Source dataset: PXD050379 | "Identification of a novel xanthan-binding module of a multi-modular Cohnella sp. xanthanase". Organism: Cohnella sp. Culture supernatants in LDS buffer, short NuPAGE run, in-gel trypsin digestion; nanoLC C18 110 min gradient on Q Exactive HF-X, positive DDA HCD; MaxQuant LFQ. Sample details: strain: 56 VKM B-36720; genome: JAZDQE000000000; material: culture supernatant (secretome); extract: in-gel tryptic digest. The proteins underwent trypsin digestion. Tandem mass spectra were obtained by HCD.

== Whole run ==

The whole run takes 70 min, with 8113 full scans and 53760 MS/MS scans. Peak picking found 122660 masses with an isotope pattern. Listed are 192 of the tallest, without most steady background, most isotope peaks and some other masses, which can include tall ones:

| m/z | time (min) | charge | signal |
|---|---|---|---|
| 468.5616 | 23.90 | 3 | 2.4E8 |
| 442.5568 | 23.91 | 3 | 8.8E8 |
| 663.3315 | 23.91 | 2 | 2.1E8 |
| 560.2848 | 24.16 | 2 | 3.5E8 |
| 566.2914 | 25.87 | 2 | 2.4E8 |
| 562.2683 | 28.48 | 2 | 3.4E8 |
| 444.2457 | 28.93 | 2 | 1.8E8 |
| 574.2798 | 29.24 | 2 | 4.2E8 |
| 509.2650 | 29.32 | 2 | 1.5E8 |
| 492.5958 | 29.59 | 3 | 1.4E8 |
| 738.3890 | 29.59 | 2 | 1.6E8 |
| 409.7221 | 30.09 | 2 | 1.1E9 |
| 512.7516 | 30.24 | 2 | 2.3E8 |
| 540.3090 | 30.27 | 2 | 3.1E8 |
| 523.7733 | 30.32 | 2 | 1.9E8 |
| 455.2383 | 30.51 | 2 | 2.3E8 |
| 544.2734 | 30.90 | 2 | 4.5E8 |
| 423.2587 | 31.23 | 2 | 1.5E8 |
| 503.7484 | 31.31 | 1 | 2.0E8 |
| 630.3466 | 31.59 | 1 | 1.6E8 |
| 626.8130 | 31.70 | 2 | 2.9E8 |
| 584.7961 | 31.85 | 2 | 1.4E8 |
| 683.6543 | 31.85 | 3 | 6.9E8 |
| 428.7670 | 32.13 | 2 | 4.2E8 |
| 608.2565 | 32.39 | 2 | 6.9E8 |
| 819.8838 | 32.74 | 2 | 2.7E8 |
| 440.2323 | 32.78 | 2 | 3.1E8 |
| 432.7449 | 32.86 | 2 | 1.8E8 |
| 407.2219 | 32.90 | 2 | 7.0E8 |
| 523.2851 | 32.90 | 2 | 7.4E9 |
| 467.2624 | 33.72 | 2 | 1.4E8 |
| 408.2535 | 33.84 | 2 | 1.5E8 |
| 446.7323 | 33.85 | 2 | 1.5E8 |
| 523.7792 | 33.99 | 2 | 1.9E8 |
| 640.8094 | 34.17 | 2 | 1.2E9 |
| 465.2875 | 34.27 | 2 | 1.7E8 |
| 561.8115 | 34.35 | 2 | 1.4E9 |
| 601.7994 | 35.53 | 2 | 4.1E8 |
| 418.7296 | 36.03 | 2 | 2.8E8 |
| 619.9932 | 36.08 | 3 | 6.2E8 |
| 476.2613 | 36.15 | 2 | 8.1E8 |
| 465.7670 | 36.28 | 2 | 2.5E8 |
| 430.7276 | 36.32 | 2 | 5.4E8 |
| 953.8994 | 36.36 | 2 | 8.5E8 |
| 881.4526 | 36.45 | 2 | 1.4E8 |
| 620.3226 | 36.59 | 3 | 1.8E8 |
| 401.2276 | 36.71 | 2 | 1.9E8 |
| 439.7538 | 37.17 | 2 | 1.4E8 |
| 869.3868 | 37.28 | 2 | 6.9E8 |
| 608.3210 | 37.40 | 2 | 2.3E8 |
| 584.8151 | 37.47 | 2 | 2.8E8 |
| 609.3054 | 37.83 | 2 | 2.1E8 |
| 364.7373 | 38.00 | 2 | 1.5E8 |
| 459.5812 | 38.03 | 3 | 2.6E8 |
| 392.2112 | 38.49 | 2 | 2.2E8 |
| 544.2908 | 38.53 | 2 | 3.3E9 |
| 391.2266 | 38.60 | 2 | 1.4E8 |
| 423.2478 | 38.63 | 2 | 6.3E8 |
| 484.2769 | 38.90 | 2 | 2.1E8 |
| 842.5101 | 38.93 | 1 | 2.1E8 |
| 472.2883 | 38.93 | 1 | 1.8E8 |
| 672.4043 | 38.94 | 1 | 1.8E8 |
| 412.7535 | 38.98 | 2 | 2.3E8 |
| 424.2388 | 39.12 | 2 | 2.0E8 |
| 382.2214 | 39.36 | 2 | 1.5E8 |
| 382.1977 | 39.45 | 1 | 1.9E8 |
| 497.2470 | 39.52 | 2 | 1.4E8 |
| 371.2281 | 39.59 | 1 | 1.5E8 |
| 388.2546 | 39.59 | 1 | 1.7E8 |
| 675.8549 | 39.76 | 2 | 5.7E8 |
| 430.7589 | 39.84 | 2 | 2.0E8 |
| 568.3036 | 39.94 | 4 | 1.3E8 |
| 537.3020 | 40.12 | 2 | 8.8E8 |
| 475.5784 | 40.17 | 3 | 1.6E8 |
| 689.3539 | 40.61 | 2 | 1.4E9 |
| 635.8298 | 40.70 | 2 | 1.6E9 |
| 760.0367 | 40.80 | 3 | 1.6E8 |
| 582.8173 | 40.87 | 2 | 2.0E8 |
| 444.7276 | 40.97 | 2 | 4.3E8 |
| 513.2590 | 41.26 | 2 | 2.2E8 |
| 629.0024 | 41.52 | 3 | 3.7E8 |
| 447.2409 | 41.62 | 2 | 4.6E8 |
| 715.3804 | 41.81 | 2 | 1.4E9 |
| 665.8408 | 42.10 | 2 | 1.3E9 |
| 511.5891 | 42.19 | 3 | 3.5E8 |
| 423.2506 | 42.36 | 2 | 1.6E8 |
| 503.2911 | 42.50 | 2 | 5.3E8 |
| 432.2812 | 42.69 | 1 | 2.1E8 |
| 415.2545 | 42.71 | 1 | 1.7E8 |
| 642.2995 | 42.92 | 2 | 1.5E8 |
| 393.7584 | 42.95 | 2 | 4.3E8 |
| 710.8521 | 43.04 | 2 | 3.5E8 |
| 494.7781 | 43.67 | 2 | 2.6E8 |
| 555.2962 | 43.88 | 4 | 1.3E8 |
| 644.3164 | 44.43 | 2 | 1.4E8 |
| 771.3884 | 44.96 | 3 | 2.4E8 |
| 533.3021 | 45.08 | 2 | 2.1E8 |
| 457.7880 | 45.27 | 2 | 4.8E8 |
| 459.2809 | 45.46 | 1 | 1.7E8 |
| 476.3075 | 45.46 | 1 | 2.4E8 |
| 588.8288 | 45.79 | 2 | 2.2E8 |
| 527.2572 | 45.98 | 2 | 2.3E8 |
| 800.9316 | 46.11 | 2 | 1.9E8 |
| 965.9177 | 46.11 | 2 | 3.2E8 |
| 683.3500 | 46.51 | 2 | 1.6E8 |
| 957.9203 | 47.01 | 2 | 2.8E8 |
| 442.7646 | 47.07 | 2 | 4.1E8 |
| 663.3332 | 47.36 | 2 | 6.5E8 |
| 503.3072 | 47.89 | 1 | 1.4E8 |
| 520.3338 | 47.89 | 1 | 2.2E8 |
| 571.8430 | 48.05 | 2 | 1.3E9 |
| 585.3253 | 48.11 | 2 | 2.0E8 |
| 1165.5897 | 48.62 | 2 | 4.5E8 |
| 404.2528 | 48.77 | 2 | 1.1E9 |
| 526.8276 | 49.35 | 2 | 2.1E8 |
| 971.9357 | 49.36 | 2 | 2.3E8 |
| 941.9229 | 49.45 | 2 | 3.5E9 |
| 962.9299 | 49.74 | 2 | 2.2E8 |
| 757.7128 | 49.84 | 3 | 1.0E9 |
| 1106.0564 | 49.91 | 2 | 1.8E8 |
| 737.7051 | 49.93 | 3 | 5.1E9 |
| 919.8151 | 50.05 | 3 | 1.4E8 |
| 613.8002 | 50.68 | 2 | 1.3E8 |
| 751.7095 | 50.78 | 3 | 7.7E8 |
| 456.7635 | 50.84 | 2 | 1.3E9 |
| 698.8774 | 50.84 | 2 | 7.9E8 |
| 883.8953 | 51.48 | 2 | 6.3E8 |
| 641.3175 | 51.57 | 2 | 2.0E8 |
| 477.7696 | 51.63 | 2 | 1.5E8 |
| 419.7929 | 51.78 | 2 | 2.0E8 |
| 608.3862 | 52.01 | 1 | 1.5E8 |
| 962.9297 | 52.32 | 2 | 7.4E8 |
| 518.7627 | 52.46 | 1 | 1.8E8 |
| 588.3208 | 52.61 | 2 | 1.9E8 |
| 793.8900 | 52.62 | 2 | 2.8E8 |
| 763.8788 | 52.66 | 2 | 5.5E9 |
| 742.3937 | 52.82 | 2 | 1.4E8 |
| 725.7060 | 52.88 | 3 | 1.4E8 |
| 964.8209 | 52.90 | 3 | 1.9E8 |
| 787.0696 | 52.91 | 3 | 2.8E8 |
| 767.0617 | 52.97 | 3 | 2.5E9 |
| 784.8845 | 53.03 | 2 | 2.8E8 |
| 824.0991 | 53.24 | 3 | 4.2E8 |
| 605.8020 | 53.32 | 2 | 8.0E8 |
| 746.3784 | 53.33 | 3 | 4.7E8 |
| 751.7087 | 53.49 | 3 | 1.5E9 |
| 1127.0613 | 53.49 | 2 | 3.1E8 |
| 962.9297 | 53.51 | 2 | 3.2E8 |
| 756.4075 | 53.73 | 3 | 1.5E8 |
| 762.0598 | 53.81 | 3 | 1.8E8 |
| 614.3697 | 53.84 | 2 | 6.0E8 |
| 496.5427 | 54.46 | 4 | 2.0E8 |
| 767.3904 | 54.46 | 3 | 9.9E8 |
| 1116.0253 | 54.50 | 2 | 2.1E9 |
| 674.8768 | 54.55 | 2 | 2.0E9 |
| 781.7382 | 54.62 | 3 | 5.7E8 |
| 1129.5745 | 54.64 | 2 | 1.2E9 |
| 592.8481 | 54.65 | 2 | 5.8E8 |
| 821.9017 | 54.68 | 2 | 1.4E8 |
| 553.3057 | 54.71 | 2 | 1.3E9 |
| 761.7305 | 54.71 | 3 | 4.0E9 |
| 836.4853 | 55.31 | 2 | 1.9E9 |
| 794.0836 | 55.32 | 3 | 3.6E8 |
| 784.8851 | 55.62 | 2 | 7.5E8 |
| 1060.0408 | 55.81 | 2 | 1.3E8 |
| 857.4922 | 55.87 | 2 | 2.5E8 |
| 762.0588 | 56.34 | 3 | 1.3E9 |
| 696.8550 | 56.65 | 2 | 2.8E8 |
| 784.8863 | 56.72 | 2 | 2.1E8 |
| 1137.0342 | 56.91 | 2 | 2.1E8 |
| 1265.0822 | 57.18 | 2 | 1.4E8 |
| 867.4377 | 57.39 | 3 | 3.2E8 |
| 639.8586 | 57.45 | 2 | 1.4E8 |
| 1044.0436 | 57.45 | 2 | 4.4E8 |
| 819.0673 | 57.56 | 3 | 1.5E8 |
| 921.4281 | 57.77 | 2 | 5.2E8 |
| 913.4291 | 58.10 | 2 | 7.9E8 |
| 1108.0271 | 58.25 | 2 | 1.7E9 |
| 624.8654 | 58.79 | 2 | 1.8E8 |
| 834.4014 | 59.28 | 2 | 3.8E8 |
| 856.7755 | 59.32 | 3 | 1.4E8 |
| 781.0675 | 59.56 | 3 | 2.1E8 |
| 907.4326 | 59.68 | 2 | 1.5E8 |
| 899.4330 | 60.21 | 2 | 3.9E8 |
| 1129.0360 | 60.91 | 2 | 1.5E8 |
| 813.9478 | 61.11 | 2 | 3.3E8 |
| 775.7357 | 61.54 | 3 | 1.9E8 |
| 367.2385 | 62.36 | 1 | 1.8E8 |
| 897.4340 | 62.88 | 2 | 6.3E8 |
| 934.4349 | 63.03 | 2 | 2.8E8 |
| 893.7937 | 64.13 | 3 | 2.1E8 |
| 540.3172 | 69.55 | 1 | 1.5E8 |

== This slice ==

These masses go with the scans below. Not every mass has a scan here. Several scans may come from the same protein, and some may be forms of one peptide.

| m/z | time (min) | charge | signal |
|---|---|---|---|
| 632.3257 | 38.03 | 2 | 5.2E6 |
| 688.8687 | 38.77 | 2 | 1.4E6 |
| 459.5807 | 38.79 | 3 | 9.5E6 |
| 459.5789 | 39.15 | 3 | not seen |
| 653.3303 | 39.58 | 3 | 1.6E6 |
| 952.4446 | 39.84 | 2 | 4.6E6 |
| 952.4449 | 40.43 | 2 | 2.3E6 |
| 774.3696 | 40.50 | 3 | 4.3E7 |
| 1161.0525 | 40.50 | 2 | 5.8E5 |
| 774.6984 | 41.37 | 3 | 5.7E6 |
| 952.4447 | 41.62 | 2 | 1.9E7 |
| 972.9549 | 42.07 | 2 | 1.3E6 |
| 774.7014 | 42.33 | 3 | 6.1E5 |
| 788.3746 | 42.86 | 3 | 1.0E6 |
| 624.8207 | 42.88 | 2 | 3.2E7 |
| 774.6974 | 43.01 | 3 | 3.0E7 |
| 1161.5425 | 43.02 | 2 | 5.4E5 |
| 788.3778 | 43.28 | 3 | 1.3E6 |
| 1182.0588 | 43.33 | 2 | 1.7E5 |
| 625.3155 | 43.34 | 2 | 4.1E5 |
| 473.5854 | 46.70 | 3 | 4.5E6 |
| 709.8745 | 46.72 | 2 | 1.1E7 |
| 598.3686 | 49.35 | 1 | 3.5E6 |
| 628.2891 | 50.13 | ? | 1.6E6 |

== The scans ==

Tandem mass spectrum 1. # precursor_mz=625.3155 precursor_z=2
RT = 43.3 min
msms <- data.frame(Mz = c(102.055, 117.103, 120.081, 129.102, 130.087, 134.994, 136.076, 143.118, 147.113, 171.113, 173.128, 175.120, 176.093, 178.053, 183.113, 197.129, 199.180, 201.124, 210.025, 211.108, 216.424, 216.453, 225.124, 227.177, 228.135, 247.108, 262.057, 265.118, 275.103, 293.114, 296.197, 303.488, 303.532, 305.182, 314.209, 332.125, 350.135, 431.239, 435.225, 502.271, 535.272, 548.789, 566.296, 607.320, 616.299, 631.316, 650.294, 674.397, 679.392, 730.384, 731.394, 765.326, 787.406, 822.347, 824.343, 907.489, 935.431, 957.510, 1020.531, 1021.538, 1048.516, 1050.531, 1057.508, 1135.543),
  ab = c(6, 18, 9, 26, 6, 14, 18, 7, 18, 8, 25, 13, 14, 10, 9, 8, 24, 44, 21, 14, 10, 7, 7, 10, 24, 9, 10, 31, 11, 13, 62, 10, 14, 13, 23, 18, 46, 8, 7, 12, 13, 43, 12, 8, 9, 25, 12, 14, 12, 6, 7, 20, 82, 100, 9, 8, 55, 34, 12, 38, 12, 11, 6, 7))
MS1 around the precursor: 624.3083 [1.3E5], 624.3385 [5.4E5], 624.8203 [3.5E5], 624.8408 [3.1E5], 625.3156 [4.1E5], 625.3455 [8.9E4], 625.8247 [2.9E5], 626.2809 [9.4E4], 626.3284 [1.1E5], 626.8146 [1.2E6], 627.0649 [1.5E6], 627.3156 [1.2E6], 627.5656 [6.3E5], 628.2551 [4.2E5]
Marked peaks: 147.113 y1 +K | 305.182 y3 +TG | 535.272 y5 +TE | 650.294 y6 +D | 765.326 y7 +D | 822.347 y8 +G | 935.431 y9 +I | 1048.516 y10 +I | 1135.543 y11 +S | 201.124 b2 +LS | 314.209 b3 +I | 129.102 y1-H2O | 130.087 y1-NH3 | 183.113 b2-H2O | 296.197 b3-H2O | 173.128 a2 | 102.055 Imm-E
Proposed sequence: LSIIGDDTETGK at M+1 (prob. 90%)

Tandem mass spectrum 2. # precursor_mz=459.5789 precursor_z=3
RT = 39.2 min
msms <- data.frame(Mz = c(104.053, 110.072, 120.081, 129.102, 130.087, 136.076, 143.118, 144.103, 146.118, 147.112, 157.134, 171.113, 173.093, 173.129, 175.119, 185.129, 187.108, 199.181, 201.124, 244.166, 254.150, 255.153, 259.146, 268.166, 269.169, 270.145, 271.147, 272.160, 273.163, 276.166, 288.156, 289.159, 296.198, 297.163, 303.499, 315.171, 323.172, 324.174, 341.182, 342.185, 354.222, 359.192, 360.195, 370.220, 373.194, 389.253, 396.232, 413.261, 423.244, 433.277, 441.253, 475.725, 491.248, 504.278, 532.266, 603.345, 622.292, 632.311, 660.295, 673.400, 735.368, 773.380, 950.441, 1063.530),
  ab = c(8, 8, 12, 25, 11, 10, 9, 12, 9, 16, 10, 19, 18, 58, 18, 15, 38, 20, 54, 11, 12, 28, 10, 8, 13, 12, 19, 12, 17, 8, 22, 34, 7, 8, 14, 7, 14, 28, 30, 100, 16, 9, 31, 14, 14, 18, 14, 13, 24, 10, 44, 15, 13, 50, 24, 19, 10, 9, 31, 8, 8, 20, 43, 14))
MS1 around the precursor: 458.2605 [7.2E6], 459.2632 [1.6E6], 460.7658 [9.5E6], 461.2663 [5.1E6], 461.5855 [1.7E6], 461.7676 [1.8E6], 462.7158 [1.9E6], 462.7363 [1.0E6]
Marked peaks: 147.112 y1 +K | 433.277 y4 +TGK | 950.441 y9 | 475.725 y9++ | 1063.530 y10 +I | 532.266 y10++ | 201.124 b2 +LS | 129.102 y1-H2O | 130.087 y1-NH3 | 296.198 b3-H2O | 173.129 a2
Proposed sequence: LSIIGDDTETGKK (prob. 90%)

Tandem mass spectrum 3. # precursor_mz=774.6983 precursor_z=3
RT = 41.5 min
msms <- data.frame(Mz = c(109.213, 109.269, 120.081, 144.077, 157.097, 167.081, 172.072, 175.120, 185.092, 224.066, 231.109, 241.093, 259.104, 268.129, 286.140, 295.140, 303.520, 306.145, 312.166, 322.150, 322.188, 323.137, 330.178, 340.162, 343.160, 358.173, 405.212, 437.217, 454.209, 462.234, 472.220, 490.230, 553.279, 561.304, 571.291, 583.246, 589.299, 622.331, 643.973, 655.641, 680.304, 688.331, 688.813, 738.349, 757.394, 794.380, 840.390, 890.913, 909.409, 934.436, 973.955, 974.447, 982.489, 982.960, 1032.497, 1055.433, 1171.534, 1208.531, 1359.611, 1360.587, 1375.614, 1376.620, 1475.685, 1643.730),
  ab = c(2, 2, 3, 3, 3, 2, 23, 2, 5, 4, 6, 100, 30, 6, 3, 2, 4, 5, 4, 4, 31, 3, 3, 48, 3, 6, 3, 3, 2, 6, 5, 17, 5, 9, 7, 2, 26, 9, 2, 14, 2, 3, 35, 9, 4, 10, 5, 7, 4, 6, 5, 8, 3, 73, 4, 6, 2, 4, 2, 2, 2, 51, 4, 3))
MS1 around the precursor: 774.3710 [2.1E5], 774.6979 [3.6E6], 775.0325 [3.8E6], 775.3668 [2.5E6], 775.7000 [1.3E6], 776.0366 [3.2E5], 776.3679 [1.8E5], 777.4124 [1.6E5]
Marked peaks: 175.120 y1 +R | 322.188 y2 +F | 437.217 y3 +D | 622.331 y5 +GK | 794.380 y7 +GN[+0.9840] | 909.409 y8 +D | 1208.531 y11 +GNQ | 1376.620 y13 +PA | 688.813 y13++ | 1475.685 y14 +V | 738.349 y14++ | 840.390 y16++ +GF | 890.913 y17++ +T | 934.436 y18++ +S | 982.960 y19++ +P | 1032.497 y20++ +V | 172.072 b2 +NG | 259.104 b3 +S | 358.173 b4 +V | 680.304 y13-NH3++ | 973.955 y19-H2O++ | 974.447 y19-NH3++ | 241.093 b3-H2O | 340.162 b4-H2O | 144.077 a2 | 231.109 a3 | 330.178 a4 | 157.097 internal PS-CO | 167.081 internal PS-H2O | 185.092 internal PS | 268.129 internal PST-H2O | 286.140 internal PST | 306.145 internal TGF | 343.160 internal PSTG | 405.212 internal TGFV | 490.230 internal PSTGF | 583.246 internal PAGNQD | 589.299 internal PSTGFV | 120.081 Imm-F
Proposed sequence: NGSVPSTGFVPAGNQDGN[+0.9840]GKDFR (prob. 98%)

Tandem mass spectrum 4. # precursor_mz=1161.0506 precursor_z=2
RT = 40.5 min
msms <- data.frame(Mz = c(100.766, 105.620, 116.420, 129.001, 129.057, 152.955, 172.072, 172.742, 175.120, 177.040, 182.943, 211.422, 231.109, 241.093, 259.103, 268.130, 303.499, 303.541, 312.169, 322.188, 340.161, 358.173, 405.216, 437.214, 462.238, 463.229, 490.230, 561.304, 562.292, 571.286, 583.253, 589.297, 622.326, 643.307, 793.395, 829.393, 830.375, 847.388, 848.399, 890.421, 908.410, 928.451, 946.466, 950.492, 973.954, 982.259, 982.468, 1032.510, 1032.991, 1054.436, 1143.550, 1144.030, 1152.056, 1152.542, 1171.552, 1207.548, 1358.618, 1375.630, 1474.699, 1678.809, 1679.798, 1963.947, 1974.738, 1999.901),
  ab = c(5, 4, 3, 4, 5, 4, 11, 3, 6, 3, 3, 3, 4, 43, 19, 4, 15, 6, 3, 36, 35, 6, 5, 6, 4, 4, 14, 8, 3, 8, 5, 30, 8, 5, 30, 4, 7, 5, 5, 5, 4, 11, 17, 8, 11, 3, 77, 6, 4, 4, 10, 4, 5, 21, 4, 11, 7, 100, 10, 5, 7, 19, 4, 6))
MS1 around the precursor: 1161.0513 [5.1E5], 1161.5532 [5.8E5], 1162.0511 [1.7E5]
Compared with scan 3, the neutral mass is about 0.99 Da lighter. Shared peaks include that scan's b2, b3, b4, y1, y2, y3 and y5. Moved by the same mass: scan 3's y7 to 793.395, y8 to 908.410, y11 to 1207.548, y13 to 1375.630, y14 to 1474.699.
Marked peaks: 175.120 y1 +R | 322.188 y2 +F | 437.214 y3 +D | 622.326 y5 +GK | 793.395 y7 +GN | 908.410 y8 +D | 1207.548 y11 +GNQ | 1375.630 y13 +PA | 1474.699 y14 +V | 1678.809 y16 +GF | 890.421 y17++ +T | 1963.947 y19 +PS | 982.468 y19++ | 172.072 b2 +NG | 259.103 b3 +S | 358.173 b4 +V | 643.307 b7 +PST | 847.388 b9 +GF | 946.466 b10 +V | 1171.552 b13 +PAG | 1999.901 b21 | 1358.618 y13-NH3 | 973.954 y19-NH3++ | 241.093 b3-H2O | 340.161 b4-H2O | 829.393 b9-H2O | 830.375 b9-NH3 | 928.451 b10-H2O | 231.109 a3 | 1152.056 precursor-H2O++ | 1152.542 precursor-NH3++ | 405.216 internal TGFV | 490.230 internal PSTGF | 589.297 internal PSTGFV
Proposed sequence: NGSVPSTGFVPAGNQDGNGKDFR (prob. 99%)

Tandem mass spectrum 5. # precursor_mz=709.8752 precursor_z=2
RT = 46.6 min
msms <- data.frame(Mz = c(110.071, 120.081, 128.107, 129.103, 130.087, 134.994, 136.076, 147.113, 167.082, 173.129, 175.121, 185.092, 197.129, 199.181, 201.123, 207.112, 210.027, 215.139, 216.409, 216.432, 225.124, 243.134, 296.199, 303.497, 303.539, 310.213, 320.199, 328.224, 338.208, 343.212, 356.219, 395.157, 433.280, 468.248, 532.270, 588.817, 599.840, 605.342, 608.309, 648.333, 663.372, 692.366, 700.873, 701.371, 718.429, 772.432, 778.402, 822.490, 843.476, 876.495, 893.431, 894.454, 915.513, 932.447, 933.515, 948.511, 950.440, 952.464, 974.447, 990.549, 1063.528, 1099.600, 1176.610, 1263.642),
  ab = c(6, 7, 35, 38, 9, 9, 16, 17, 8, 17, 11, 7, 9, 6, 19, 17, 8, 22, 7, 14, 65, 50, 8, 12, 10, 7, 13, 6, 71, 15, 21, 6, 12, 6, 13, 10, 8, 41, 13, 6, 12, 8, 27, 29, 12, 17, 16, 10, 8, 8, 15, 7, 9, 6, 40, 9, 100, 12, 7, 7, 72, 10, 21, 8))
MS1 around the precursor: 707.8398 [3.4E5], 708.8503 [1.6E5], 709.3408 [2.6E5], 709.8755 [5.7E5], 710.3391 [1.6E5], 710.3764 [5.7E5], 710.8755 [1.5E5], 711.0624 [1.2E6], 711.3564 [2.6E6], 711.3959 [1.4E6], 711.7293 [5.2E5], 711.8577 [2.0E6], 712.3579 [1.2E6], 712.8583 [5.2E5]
Compared with scan 2, this peptide measures about 42.02 Da heavier. Shared peaks include that scan's y1, y4, y9, y10 and y10++.
Marked peaks: 147.113 y1 +K | 433.280 y4 +TGK | 663.372 y6 +TE | 778.402 y7 +D | 893.431 y8 +D | 950.440 y9 +G | 1063.528 y10 +I | 532.270 y10++ | 1176.610 y11 +I | 588.817 y11++ | 1263.642 y12 +S | 243.134 b2 +[+42.0106]-LS | 356.219 b3 +I | 129.103 y1-H2O | 130.087 y1-NH3 | 932.447 y9-H2O | 225.124 b2-H2O | 338.208 b3-H2O | 128.107 a1 | 215.139 a2 | 328.224 a3 | 700.873 precursor-H2O++ | 701.371 precursor-NH3++ | 173.129 internal SI-CO | 201.123 internal SI
Proposed sequence: [+42.0106]-LSIIGDDTETGKK (prob. 85%)

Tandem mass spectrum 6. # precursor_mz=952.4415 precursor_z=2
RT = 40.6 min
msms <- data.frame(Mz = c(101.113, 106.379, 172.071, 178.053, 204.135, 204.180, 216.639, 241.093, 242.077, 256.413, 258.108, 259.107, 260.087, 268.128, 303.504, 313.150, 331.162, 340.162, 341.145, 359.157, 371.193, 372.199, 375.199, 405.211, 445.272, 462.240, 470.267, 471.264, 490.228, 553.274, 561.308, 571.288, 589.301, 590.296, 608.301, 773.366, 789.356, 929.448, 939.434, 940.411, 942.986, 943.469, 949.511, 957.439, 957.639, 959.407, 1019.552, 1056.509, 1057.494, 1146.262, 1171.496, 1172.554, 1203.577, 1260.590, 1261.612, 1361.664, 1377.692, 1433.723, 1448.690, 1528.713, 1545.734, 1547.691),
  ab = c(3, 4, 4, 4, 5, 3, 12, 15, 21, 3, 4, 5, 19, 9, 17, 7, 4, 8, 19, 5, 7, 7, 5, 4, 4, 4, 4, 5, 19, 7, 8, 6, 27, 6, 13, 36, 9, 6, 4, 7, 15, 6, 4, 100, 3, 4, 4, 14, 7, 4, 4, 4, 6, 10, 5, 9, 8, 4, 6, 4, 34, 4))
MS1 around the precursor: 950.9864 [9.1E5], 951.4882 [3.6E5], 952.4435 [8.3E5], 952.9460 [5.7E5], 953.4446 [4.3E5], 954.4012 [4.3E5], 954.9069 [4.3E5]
Marked peaks: 204.135 y2 +GK | 375.199 y4 +GN | 490.228 y5 +D | 789.356 y8 +GNQ | 957.439 y10 +PA | 1056.509 y11 +V | 1203.577 y12 +F | 1260.590 y13 +G | 1361.664 y14 +T | 1448.690 y15 +S | 1545.734 y16 +P | 773.366 y16++ | 260.087 b3 +N[+0.9840]GS | 359.157 b4 +V | 1172.554 b13 | 939.434 y10-H2O | 940.411 y10-NH3 | 1528.713 y16-NH3 | 242.077 b3-H2O | 341.145 b4-H2O | 929.448 b10-H2O | 331.162 a4 | 172.071 internal GN | 340.162 internal PAGN | 371.193 internal SVPS | 405.211 internal TGFV | 589.301 internal PSTGFV
Proposed sequence: N[+0.9840]GSVPSTGFVPAGNQDGNGK (prob. 85%)

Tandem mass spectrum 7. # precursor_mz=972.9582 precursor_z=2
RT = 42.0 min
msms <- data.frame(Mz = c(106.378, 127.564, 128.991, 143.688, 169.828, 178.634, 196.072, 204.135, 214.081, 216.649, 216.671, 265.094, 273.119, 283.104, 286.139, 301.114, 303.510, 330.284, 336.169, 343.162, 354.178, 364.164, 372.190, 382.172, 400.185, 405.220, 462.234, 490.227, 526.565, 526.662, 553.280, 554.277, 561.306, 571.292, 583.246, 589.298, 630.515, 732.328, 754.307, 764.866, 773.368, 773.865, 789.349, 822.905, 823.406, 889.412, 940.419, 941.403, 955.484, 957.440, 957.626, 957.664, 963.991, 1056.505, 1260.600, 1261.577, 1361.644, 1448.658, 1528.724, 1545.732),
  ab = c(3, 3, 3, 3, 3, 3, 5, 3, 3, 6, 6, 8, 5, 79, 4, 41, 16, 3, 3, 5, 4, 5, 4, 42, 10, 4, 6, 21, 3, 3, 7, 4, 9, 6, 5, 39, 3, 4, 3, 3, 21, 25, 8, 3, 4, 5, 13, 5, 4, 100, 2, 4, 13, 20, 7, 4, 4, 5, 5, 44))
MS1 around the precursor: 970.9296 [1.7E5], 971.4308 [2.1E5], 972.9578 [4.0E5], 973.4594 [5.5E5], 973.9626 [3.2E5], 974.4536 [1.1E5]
Compared with scan 6, the neutral mass is about 41.03 Da heavier. Shared peaks include that scan's y5, y8, y10, y11, y13, y14, y16 and y16++. Moved by the same mass: scan 6's b3 to 301.114, b4 to 400.185.
Marked peaks: 204.135 y2 +GK | 490.227 y5 +DGN | 732.328 y7 +NQ | 789.349 y8 +G | 957.440 y10 +PA | 1056.505 y11 +V | 1260.600 y13 +GF | 1361.644 y14 +T | 1545.732 y16 +PS | 773.368 y16++ | 822.905 y17++ +V | 214.081 b2 +[+42.0106]-NG | 301.114 b3 +S | 400.185 b4 +V | 889.412 b9 | 940.419 y10-NH3 | 1528.724 y16-NH3 | 764.866 y16-NH3++ | 196.072 b2-H2O | 283.104 b3-H2O | 382.172 b4-H2O | 273.119 a3 | 372.190 a4 | 286.139 internal PST | 343.162 internal PSTG | 583.246 internal PAGNQD | 589.298 internal PSTGFV | 773.865 y16++ 13C | 823.406 y17++ 13C
Proposed sequence: [+42.0106]-NGSVPSTGFVPAGNQDGNGK (prob. 90%)

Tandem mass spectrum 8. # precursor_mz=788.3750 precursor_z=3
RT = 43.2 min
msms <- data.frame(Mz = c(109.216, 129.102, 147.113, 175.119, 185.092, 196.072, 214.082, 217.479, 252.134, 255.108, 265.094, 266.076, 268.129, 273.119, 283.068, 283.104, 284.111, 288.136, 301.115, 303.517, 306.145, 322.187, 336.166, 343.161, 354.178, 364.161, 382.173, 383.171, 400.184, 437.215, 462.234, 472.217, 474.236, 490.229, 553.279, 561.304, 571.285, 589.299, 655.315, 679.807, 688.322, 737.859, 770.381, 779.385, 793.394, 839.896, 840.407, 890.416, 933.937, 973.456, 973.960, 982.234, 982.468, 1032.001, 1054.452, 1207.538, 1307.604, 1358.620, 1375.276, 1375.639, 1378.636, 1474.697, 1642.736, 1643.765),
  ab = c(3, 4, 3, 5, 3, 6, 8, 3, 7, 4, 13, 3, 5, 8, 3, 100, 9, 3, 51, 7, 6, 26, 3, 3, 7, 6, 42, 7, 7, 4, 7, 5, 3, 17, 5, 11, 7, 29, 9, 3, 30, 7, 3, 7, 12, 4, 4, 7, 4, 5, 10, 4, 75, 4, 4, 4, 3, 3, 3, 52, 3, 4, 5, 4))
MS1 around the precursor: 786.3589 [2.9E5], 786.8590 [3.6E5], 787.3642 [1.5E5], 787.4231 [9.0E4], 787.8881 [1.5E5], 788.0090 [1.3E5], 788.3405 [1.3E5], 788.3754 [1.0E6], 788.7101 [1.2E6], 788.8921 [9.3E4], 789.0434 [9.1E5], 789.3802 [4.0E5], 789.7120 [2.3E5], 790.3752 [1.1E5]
Compared with scan 4, this peptide measures about 42.02 Da heavier. Shared peaks include that scan's y2, y3, y7, y11, y13, y14, y17++ and y19++. Moved by the same mass: scan 4's b2 to 214.082, b3 to 301.115, b4 to 400.184.
Marked peaks: 175.119 y1 +R | 322.187 y2 +F | 437.215 y3 +D | 793.394 y7 | 1207.538 y11 | 1375.639 y13 +PA | 688.322 y13++ | 1474.697 y14 +V | 737.859 y14++ | 839.896 y16++ +GF | 890.416 y17++ +T | 933.937 y18++ +S | 982.468 y19++ +P | 1032.001 y20++ +V | 214.082 b2 +[+42.0106]-NG | 301.115 b3 +S | 400.184 b4 +V | 1358.620 y13-NH3 | 679.807 y13-NH3++ | 973.456 y19-H2O++ | 973.960 y19-NH3++ | 196.072 b2-H2O | 283.104 b3-H2O | 382.173 b4-H2O | 273.119 a3 | 185.092 internal PS | 288.136 internal TGF-H2O | 306.145 internal TGF | 343.161 internal PSTG | 490.229 internal PSTGF | 589.299 internal PSTGFV
Proposed sequence: [+42.0106]-NGSVPSTGFVPAGNQDGNGKDFR (prob. 90%)

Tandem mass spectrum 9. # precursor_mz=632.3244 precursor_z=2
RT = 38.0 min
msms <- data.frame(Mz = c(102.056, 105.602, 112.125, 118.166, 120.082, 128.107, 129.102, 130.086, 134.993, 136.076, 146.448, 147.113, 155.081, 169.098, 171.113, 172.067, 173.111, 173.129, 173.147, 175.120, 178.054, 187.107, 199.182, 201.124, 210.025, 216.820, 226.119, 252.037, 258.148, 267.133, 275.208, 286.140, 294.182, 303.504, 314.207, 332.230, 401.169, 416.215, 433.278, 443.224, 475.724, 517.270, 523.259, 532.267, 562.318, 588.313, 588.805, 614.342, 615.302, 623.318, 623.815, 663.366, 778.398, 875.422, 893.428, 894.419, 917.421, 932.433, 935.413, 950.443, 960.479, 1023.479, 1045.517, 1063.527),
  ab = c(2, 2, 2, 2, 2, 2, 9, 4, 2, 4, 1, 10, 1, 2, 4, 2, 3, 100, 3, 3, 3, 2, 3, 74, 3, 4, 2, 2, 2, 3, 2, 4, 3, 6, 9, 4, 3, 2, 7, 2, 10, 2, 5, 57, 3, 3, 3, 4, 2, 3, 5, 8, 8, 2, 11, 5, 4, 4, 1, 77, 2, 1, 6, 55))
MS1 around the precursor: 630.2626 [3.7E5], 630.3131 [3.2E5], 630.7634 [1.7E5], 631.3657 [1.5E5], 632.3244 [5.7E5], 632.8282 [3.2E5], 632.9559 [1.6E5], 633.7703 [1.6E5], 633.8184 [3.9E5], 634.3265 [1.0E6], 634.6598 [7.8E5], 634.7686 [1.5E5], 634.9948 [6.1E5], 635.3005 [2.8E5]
Against scan 2, this peptide measures about 113.08 Da lighter. The peaks in common include scan 2's y1, y4, y9, y9++, y10 and y10++.
Marked peaks: 147.113 y1 +K | 275.208 y2 +K | 332.230 y3 +G | 433.278 y4 +T | 562.318 y5 +E | 663.366 y6 +T | 778.398 y7 +D | 893.428 y8 +D | 950.443 y9 +G | 475.724 y9++ | 1063.527 y10 +I | 532.267 y10++ | 588.805 y11++ +I | 201.124 b2 +SI | 314.207 b3 +I | 129.102 y1-H2O | 130.086 y1-NH3 | 1045.517 y10-H2O | 523.259 y10-H2O++ | 173.129 a2 | 623.318 precursor-H2O++ | 623.815 precursor-NH3++ | 171.113 internal IG | 286.140 internal IGD | 401.169 internal IGDD | 416.215 internal ETGK | 102.056 Imm-E
Proposed sequence: SIIGDDTETGKK (prob. 99%)

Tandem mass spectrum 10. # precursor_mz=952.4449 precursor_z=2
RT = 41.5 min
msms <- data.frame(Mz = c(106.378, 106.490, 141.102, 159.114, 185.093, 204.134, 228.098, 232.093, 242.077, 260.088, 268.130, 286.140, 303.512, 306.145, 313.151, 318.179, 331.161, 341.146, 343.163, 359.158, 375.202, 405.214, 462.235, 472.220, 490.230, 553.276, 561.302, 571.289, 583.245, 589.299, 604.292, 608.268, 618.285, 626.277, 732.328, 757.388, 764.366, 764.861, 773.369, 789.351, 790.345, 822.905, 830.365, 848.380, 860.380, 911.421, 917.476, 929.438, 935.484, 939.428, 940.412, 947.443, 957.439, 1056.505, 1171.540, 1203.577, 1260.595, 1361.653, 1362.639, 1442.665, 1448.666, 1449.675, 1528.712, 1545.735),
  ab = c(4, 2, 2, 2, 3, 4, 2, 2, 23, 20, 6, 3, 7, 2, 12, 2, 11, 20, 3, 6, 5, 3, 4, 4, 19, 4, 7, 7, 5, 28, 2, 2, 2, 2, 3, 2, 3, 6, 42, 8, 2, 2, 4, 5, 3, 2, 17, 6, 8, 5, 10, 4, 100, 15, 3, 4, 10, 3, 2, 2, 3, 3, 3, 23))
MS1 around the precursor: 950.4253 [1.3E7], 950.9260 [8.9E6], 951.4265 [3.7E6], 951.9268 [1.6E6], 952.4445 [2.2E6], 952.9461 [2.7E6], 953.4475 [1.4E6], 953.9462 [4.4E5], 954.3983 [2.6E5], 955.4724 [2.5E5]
Same precursor as scan 6. Recurring here: scan 6's y10, y11, y12, y13, y14, y15, y16 and y16++.
Marked peaks: 204.134 y2 +GK | 318.179 y3 +N | 375.202 y4 +G | 490.230 y5 +D | 618.285 y6 +Q | 732.328 y7 +N | 789.351 y8 +G | 860.380 y9 +A | 957.439 y10 +P | 1056.505 y11 +V | 1203.577 y12 +F | 1260.595 y13 +G | 1361.653 y14 +T | 1448.666 y15 +S | 1545.735 y16 +P | 773.369 y16++ | 822.905 y17++ +V | 260.088 b3 +N[+0.9840]GS | 359.158 b4 +V | 848.380 b9 | 947.443 b10 +V | 472.220 y5-H2O | 939.428 y10-H2O | 940.412 y10-NH3 | 1528.712 y16-NH3 | 764.366 y16-H2O++ | 764.861 y16-NH3++ | 242.077 b3-H2O | 341.146 b4-H2O | 626.277 b7-H2O | 830.365 b9-H2O | 929.438 b10-H2O | 232.093 a3 | 331.161 a4 | 185.093 internal PS | 268.130 internal PST-H2O | 286.140 internal PST | 306.145 internal TGF | 343.163 internal PSTG | 405.214 internal TGFV | 583.245 internal PAGNQD | 589.299 internal PSTGFV | 1449.675 y15 13C
Proposed sequence: N[+0.9840]GSVPSTGFVPAGNQDGNGK (prob. 99%)

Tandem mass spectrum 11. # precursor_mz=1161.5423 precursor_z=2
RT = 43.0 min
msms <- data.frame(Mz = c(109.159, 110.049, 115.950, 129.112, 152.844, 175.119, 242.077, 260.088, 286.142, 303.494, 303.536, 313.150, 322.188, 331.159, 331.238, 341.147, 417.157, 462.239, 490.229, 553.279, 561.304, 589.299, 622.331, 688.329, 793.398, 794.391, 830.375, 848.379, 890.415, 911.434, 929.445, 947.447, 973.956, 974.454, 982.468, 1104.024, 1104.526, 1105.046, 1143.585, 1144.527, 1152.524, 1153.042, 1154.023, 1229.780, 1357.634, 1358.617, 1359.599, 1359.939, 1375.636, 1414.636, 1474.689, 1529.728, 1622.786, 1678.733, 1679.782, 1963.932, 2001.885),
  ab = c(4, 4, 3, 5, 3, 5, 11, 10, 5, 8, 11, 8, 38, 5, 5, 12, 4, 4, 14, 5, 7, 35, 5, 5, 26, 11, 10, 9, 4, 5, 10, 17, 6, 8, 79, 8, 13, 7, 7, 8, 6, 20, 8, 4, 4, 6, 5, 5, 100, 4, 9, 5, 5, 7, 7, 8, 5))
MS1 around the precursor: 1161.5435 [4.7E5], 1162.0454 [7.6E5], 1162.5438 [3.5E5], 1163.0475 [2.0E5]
The same neutral mass as scan 3, at another charge, but 2 min later. A modification may sit on another residue here, which would move the fragments between the two sites. The peaks in common include that scan's y1, y2 and y5.
Marked peaks: 175.119 y1 +R | 322.188 y2 +F | 622.331 y5 +GKD | 793.398 y7 +GN | 1375.636 y13 | 1963.932 y19 | 982.468 y19++ | 1104.024 y22++ +GSV | 260.088 b3 +N[+0.9840]GS | 848.379 b9 | 947.447 b10 +V | 1357.634 y13-H2O | 1358.617 y13-NH3 | 973.956 y19-NH3++ | 242.077 b3-H2O | 341.147 b4-H2O | 830.375 b9-H2O | 929.445 b10-H2O | 286.142 internal PST | 490.229 internal PSTGF | 589.299 internal PSTGFV | 974.454 y19-NH3++ 13C | 1104.526 y22++ 13C
Proposed sequence: N[+0.9840]GSVPSTGFVPAGNQDGNGKDFR (prob. 98%)

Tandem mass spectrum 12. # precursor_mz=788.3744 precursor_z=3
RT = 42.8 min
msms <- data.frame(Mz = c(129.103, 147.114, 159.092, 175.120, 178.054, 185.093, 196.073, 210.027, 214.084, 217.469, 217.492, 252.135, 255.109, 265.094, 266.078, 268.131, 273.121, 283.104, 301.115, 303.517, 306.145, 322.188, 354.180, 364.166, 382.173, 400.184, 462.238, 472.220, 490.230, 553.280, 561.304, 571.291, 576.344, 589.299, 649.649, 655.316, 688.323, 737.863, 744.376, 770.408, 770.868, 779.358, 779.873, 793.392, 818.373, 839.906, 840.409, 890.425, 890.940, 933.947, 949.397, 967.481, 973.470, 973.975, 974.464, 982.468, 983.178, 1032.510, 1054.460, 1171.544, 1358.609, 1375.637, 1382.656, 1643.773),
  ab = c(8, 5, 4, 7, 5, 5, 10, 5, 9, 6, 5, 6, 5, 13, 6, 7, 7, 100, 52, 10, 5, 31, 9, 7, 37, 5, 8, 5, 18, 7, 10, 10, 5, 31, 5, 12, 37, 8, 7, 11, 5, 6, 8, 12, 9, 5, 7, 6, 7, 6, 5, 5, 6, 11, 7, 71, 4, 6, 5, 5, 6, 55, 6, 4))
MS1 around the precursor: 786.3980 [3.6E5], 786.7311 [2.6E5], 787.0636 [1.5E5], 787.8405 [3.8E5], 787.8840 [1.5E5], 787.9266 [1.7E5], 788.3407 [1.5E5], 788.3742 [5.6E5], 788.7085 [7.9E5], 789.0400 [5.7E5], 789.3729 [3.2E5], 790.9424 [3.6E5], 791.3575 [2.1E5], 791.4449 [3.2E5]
The same precursor as scan 8 and at about the same time. Recurring here: scan 8's y7, y13, y13++, y14++, y16++, y17++, y18++ and y19++.
Marked peaks: 175.120 y1 +R | 322.188 y2 +F | 793.392 y7 | 1375.637 y13 | 688.323 y13++ | 737.863 y14++ +V | 839.906 y16++ +GF | 890.425 y17++ +T | 933.947 y18++ +S | 982.468 y19++ +P | 214.084 b2 +[+42.0106]-NG | 301.115 b3 +S | 400.184 b4 +V | 1358.609 y13-NH3 | 973.470 y19-H2O++ | 196.073 b2-H2O | 283.104 b3-H2O | 382.173 b4-H2O | 273.121 a3 | 185.093 internal PS | 306.145 internal TGF | 490.230 internal PSTGF | 589.299 internal PSTGFV | 840.409 y16++ 13C | 973.975 y19-H2O++ 13C
Proposed sequence: [+42.0106]-NGSVPSTGFVPAGNQDGNGKDFR (prob. 85%)

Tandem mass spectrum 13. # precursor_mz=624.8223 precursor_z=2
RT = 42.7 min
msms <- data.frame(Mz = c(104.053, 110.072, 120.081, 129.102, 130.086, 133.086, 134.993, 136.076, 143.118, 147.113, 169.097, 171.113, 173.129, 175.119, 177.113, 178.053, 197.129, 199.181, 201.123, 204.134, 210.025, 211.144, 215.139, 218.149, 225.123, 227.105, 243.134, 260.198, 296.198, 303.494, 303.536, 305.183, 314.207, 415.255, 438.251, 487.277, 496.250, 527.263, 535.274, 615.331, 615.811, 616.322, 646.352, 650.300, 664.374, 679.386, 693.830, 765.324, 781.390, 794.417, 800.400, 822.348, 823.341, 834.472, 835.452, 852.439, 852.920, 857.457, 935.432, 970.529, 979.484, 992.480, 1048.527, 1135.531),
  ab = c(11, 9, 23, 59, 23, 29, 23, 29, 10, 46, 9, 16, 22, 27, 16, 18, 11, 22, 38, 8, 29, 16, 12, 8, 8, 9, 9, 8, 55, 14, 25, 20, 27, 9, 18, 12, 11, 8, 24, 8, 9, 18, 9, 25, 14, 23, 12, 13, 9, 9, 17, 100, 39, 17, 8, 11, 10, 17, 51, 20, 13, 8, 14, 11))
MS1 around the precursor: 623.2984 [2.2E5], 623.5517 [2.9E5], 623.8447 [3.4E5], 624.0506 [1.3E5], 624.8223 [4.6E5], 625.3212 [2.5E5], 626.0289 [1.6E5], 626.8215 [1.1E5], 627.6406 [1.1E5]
Against scan 2, the neutral mass is about 128.08 Da lighter. Recurring here: scan 2's b2 and y1. Shifted by that mass: scan 2's y9 to 822.348 (y8 here), y10 to 935.432 (y9 here).
Marked peaks: 147.113 y1 +K | 204.134 y2 +G | 305.183 y3 +T | 535.274 y5 +TE | 650.300 y6 +D | 765.324 y7 +D | 822.348 y8 +G | 935.432 y9 +I | 1048.527 y10 +I | 201.123 b2 +LS | 314.207 b3 +I | 129.102 y1-H2O | 130.086 y1-NH3 | 296.198 b3-H2O | 173.129 a2 | 615.811 precursor-H2O++
Proposed sequence: LSIIGDDTETGK (prob. 99%)

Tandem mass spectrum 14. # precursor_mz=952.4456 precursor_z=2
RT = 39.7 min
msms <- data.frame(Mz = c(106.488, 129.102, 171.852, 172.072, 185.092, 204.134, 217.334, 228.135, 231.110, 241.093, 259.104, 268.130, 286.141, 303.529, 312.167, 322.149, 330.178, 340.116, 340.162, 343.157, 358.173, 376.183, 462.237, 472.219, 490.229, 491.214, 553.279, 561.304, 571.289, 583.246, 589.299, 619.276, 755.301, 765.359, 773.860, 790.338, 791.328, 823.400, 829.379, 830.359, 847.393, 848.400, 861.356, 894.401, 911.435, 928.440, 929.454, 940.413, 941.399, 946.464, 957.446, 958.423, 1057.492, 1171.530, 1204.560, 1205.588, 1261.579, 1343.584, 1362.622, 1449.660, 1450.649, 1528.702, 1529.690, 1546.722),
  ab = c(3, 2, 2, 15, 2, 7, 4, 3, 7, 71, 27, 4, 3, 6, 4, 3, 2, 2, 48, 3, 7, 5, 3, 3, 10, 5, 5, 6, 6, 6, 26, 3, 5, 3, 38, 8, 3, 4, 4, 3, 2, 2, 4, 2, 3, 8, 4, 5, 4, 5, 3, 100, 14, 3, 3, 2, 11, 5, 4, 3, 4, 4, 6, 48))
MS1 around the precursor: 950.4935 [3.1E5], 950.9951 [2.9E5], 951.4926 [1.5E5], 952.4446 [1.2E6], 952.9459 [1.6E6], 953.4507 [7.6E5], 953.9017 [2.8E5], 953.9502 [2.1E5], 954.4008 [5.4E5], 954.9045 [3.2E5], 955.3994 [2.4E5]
Relative to scan 3, this peptide measures about 418.20 Da lighter. Shared peaks include that scan's b2, b3 and b4. Moved by the same mass: scan 3's y5 to 204.134 (y2 here), y7 to 376.183 (y4 here), y8 to 491.214 (y5 here), y11 to 790.338 (y8 here), y13 to 958.423 (y10 here).
Marked peaks: 204.134 y2 +GK | 376.183 y4 +GN[+0.9840] | 491.214 y5 +D | 790.338 y8 +GNQ | 958.423 y10 +PA | 1057.492 y11 +V | 1204.560 y12 +F | 1261.579 y13 +G | 1362.622 y14 +T | 1449.660 y15 +S | 1546.722 y16 +P | 773.860 y16++ | 823.400 y17++ +V | 172.072 b2 +NG | 259.104 b3 +S | 358.173 b4 +V | 847.393 b9 | 946.464 b10 +V | 1528.702 b16 | 129.102 y1-H2O | 940.413 y10-H2O | 941.399 y10-NH3 | 1529.690 y16-NH3 | 241.093 b3-H2O | 340.162 b4-H2O | 829.379 b9-H2O | 231.110 a3 | 330.178 a4 | 185.092 internal PS | 268.130 internal PST-H2O | 286.141 internal PST | 490.229 internal PSTGF | 583.246 internal PAGNQD | 589.299 internal PSTGFV | 848.400 b9 13C
Proposed sequence: NGSVPSTGFVPAGNQDGN[+0.9840]GK (prob. 95%)

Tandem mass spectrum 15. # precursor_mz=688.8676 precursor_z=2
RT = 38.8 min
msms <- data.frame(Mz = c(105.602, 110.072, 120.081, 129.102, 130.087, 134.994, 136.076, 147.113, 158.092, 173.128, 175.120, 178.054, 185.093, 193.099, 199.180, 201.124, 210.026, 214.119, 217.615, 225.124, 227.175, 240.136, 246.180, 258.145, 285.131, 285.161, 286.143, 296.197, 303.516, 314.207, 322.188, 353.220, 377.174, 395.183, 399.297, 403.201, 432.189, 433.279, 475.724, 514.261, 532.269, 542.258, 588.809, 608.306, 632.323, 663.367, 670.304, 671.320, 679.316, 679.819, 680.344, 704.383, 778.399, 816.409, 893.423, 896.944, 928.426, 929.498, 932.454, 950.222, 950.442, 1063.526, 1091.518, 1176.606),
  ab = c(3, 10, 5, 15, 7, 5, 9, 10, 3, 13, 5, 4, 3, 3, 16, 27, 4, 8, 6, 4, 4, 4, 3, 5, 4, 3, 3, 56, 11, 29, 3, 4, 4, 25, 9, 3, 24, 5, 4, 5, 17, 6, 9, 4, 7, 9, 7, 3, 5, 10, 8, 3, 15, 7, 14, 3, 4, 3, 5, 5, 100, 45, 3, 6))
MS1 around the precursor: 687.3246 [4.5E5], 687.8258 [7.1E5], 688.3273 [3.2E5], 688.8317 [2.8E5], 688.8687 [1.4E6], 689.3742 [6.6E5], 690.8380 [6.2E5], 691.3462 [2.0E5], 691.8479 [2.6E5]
The same neutral mass as scan 2, in a different charge state and at about the same time. Recurring here: scan 2's b2, y1, y4, y9, y9++, y10 and y10++.
Marked peaks: 147.113 y1 +K | 433.279 y4 +TGK | 663.367 y6 +TE | 778.399 y7 +D | 893.423 y8 +D | 950.442 y9 +G | 475.724 y9++ | 1063.526 y10 +I | 532.269 y10++ | 1176.606 y11 +I | 588.809 y11++ | 632.323 y12++ +S | 201.124 b2 +LS | 314.207 b3 +I | 129.102 y1-H2O | 130.087 y1-NH3 | 296.197 b3-H2O | 173.128 a2 | 199.180 internal II-CO | 227.175 internal II
Proposed sequence: LSIIGDDTETGKK (prob. 99%)

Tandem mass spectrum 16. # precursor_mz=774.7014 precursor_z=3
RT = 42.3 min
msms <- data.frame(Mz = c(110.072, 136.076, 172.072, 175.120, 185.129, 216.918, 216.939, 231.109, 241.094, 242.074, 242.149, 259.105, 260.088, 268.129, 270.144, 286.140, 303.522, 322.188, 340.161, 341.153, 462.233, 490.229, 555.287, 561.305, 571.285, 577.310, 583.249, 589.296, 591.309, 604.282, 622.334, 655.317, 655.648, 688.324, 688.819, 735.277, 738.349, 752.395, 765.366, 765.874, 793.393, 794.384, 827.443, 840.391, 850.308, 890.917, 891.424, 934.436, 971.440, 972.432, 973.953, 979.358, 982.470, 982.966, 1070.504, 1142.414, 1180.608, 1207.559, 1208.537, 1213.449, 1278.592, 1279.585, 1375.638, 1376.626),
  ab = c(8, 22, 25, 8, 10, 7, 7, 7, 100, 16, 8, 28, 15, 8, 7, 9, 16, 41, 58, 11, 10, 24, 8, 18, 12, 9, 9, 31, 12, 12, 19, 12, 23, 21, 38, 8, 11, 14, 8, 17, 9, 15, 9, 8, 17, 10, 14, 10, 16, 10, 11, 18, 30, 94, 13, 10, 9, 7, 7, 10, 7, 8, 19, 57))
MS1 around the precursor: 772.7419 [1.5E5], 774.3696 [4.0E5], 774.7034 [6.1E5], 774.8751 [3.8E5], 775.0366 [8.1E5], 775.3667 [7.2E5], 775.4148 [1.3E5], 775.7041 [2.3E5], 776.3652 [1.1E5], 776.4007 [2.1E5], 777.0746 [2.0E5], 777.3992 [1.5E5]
The same precursor as scan 3. Recurring here: that scan's y11, y13, y13++, y14++, y16++, y17++, y18++ and y19++.
Marked peaks: 175.120 y1 +R | 322.188 y2 +F | 622.334 y5 +GKD | 794.384 y7 +GN[+0.9840] | 1208.537 y11 | 1279.585 y12 +A | 1376.626 y13 +P | 688.819 y13++ | 738.349 y14++ +V | 840.391 y16++ +GF | 890.917 y17++ +T | 934.436 y18++ +S | 982.966 y19++ +P | 172.072 b2 +NG | 259.105 b3 +S | 973.953 y19-H2O++ | 241.094 b3-H2O | 242.074 b3-NH3 | 340.161 b4-H2O | 231.109 a3 | 268.129 internal PST-H2O | 286.140 internal PST | 490.229 internal PSTGF | 583.249 internal PAGNQD | 891.424 y17++ 13C
Proposed sequence: NGSVPSTGFVPAGNQDGN[+0.9840]GKDFR (prob. 90%)

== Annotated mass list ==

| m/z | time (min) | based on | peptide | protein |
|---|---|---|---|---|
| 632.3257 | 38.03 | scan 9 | SIIGDDTETGKK | Peptide ABC transporter substrate-binding protein (A0ABT6TL90) |
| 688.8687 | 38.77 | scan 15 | LSIIGDDTETGKK | Peptide ABC transporter substrate-binding protein (A0ABT6TL90) |
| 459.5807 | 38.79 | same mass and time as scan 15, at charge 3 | LSIIGDDTETGKK | Peptide ABC transporter substrate-binding protein (A0ABT6TL90) |
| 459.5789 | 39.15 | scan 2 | LSIIGDDTETGKK | Peptide ABC transporter substrate-binding protein (A0ABT6TL90) |
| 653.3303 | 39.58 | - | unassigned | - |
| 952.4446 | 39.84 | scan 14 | NGSVPSTGFVPAGNQDGN[+0.9840]GK | Peptide ABC transporter substrate-binding protein (A0ABT6TL90) |
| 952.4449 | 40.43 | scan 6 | N[+0.9840]GSVPSTGFVPAGNQDGNGK | Peptide ABC transporter substrate-binding protein (A0ABT6TL90) |
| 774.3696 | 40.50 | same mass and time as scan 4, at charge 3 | NGSVPSTGFVPAGNQDGNGKDFR | Peptide ABC transporter substrate-binding protein (A0ABT6TL90) |
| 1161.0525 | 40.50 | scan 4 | NGSVPSTGFVPAGNQDGNGKDFR | Peptide ABC transporter substrate-binding protein (A0ABT6TL90) |
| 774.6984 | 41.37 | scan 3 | NGSVPSTGFVPAGNQDGN[+0.9840]GKDFR | Peptide ABC transporter substrate-binding protein (A0ABT6TL90) |
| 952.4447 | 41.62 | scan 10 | N[+0.9840]GSVPSTGFVPAGNQDGNGK | Peptide ABC transporter substrate-binding protein (A0ABT6TL90) |
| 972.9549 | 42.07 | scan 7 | [+42.0106]-NGSVPSTGFVPAGNQDGNGK | Peptide ABC transporter substrate-binding protein (A0ABT6TL90) |
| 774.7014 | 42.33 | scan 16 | NGSVPSTGFVPAGNQDGN[+0.9840]GKDFR | Peptide ABC transporter substrate-binding protein (A0ABT6TL90) |
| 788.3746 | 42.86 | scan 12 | [+42.0106]-NGSVPSTGFVPAGNQDGNGKDFR | Peptide ABC transporter substrate-binding protein (A0ABT6TL90) |
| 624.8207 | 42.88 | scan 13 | LSIIGDDTETGK | Peptide ABC transporter substrate-binding protein (A0ABT6TL90) |
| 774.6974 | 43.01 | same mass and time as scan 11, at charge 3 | N[+0.9840]GSVPSTGFVPAGNQDGNGKDFR | Peptide ABC transporter substrate-binding protein (A0ABT6TL90) |
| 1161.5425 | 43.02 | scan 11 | N[+0.9840]GSVPSTGFVPAGNQDGNGKDFR | Peptide ABC transporter substrate-binding protein (A0ABT6TL90) |
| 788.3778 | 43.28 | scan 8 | [+42.0106]-NGSVPSTGFVPAGNQDGNGKDFR | Peptide ABC transporter substrate-binding protein (A0ABT6TL90) |
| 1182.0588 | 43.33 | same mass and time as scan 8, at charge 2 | [+42.0106]-NGSVPSTGFVPAGNQDGNGKDFR | Peptide ABC transporter substrate-binding protein (A0ABT6TL90) |
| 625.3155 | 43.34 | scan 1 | LSIIGDDTETGK at M+1 | Peptide ABC transporter substrate-binding protein (A0ABT6TL90) |
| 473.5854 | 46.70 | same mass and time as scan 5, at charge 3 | [+42.0106]-LSIIGDDTETGKK | Peptide ABC transporter substrate-binding protein (A0ABT6TL90) |
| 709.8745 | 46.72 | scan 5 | [+42.0106]-LSIIGDDTETGKK | Peptide ABC transporter substrate-binding protein (A0ABT6TL90) |
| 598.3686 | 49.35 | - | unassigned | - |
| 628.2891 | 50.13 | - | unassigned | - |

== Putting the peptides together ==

- Scans 1, 2, 3, 4, 5, 6, 7, 8, 9, 10, 11, 12, 13, 14, 15 and 16: 5 peptides of Peptide ABC transporter substrate-binding protein (KB449_21935, A0ABT6TL90, Cohnella hashimotonis). These scans cover residues 355-377 and 410-422 of its 565 residues.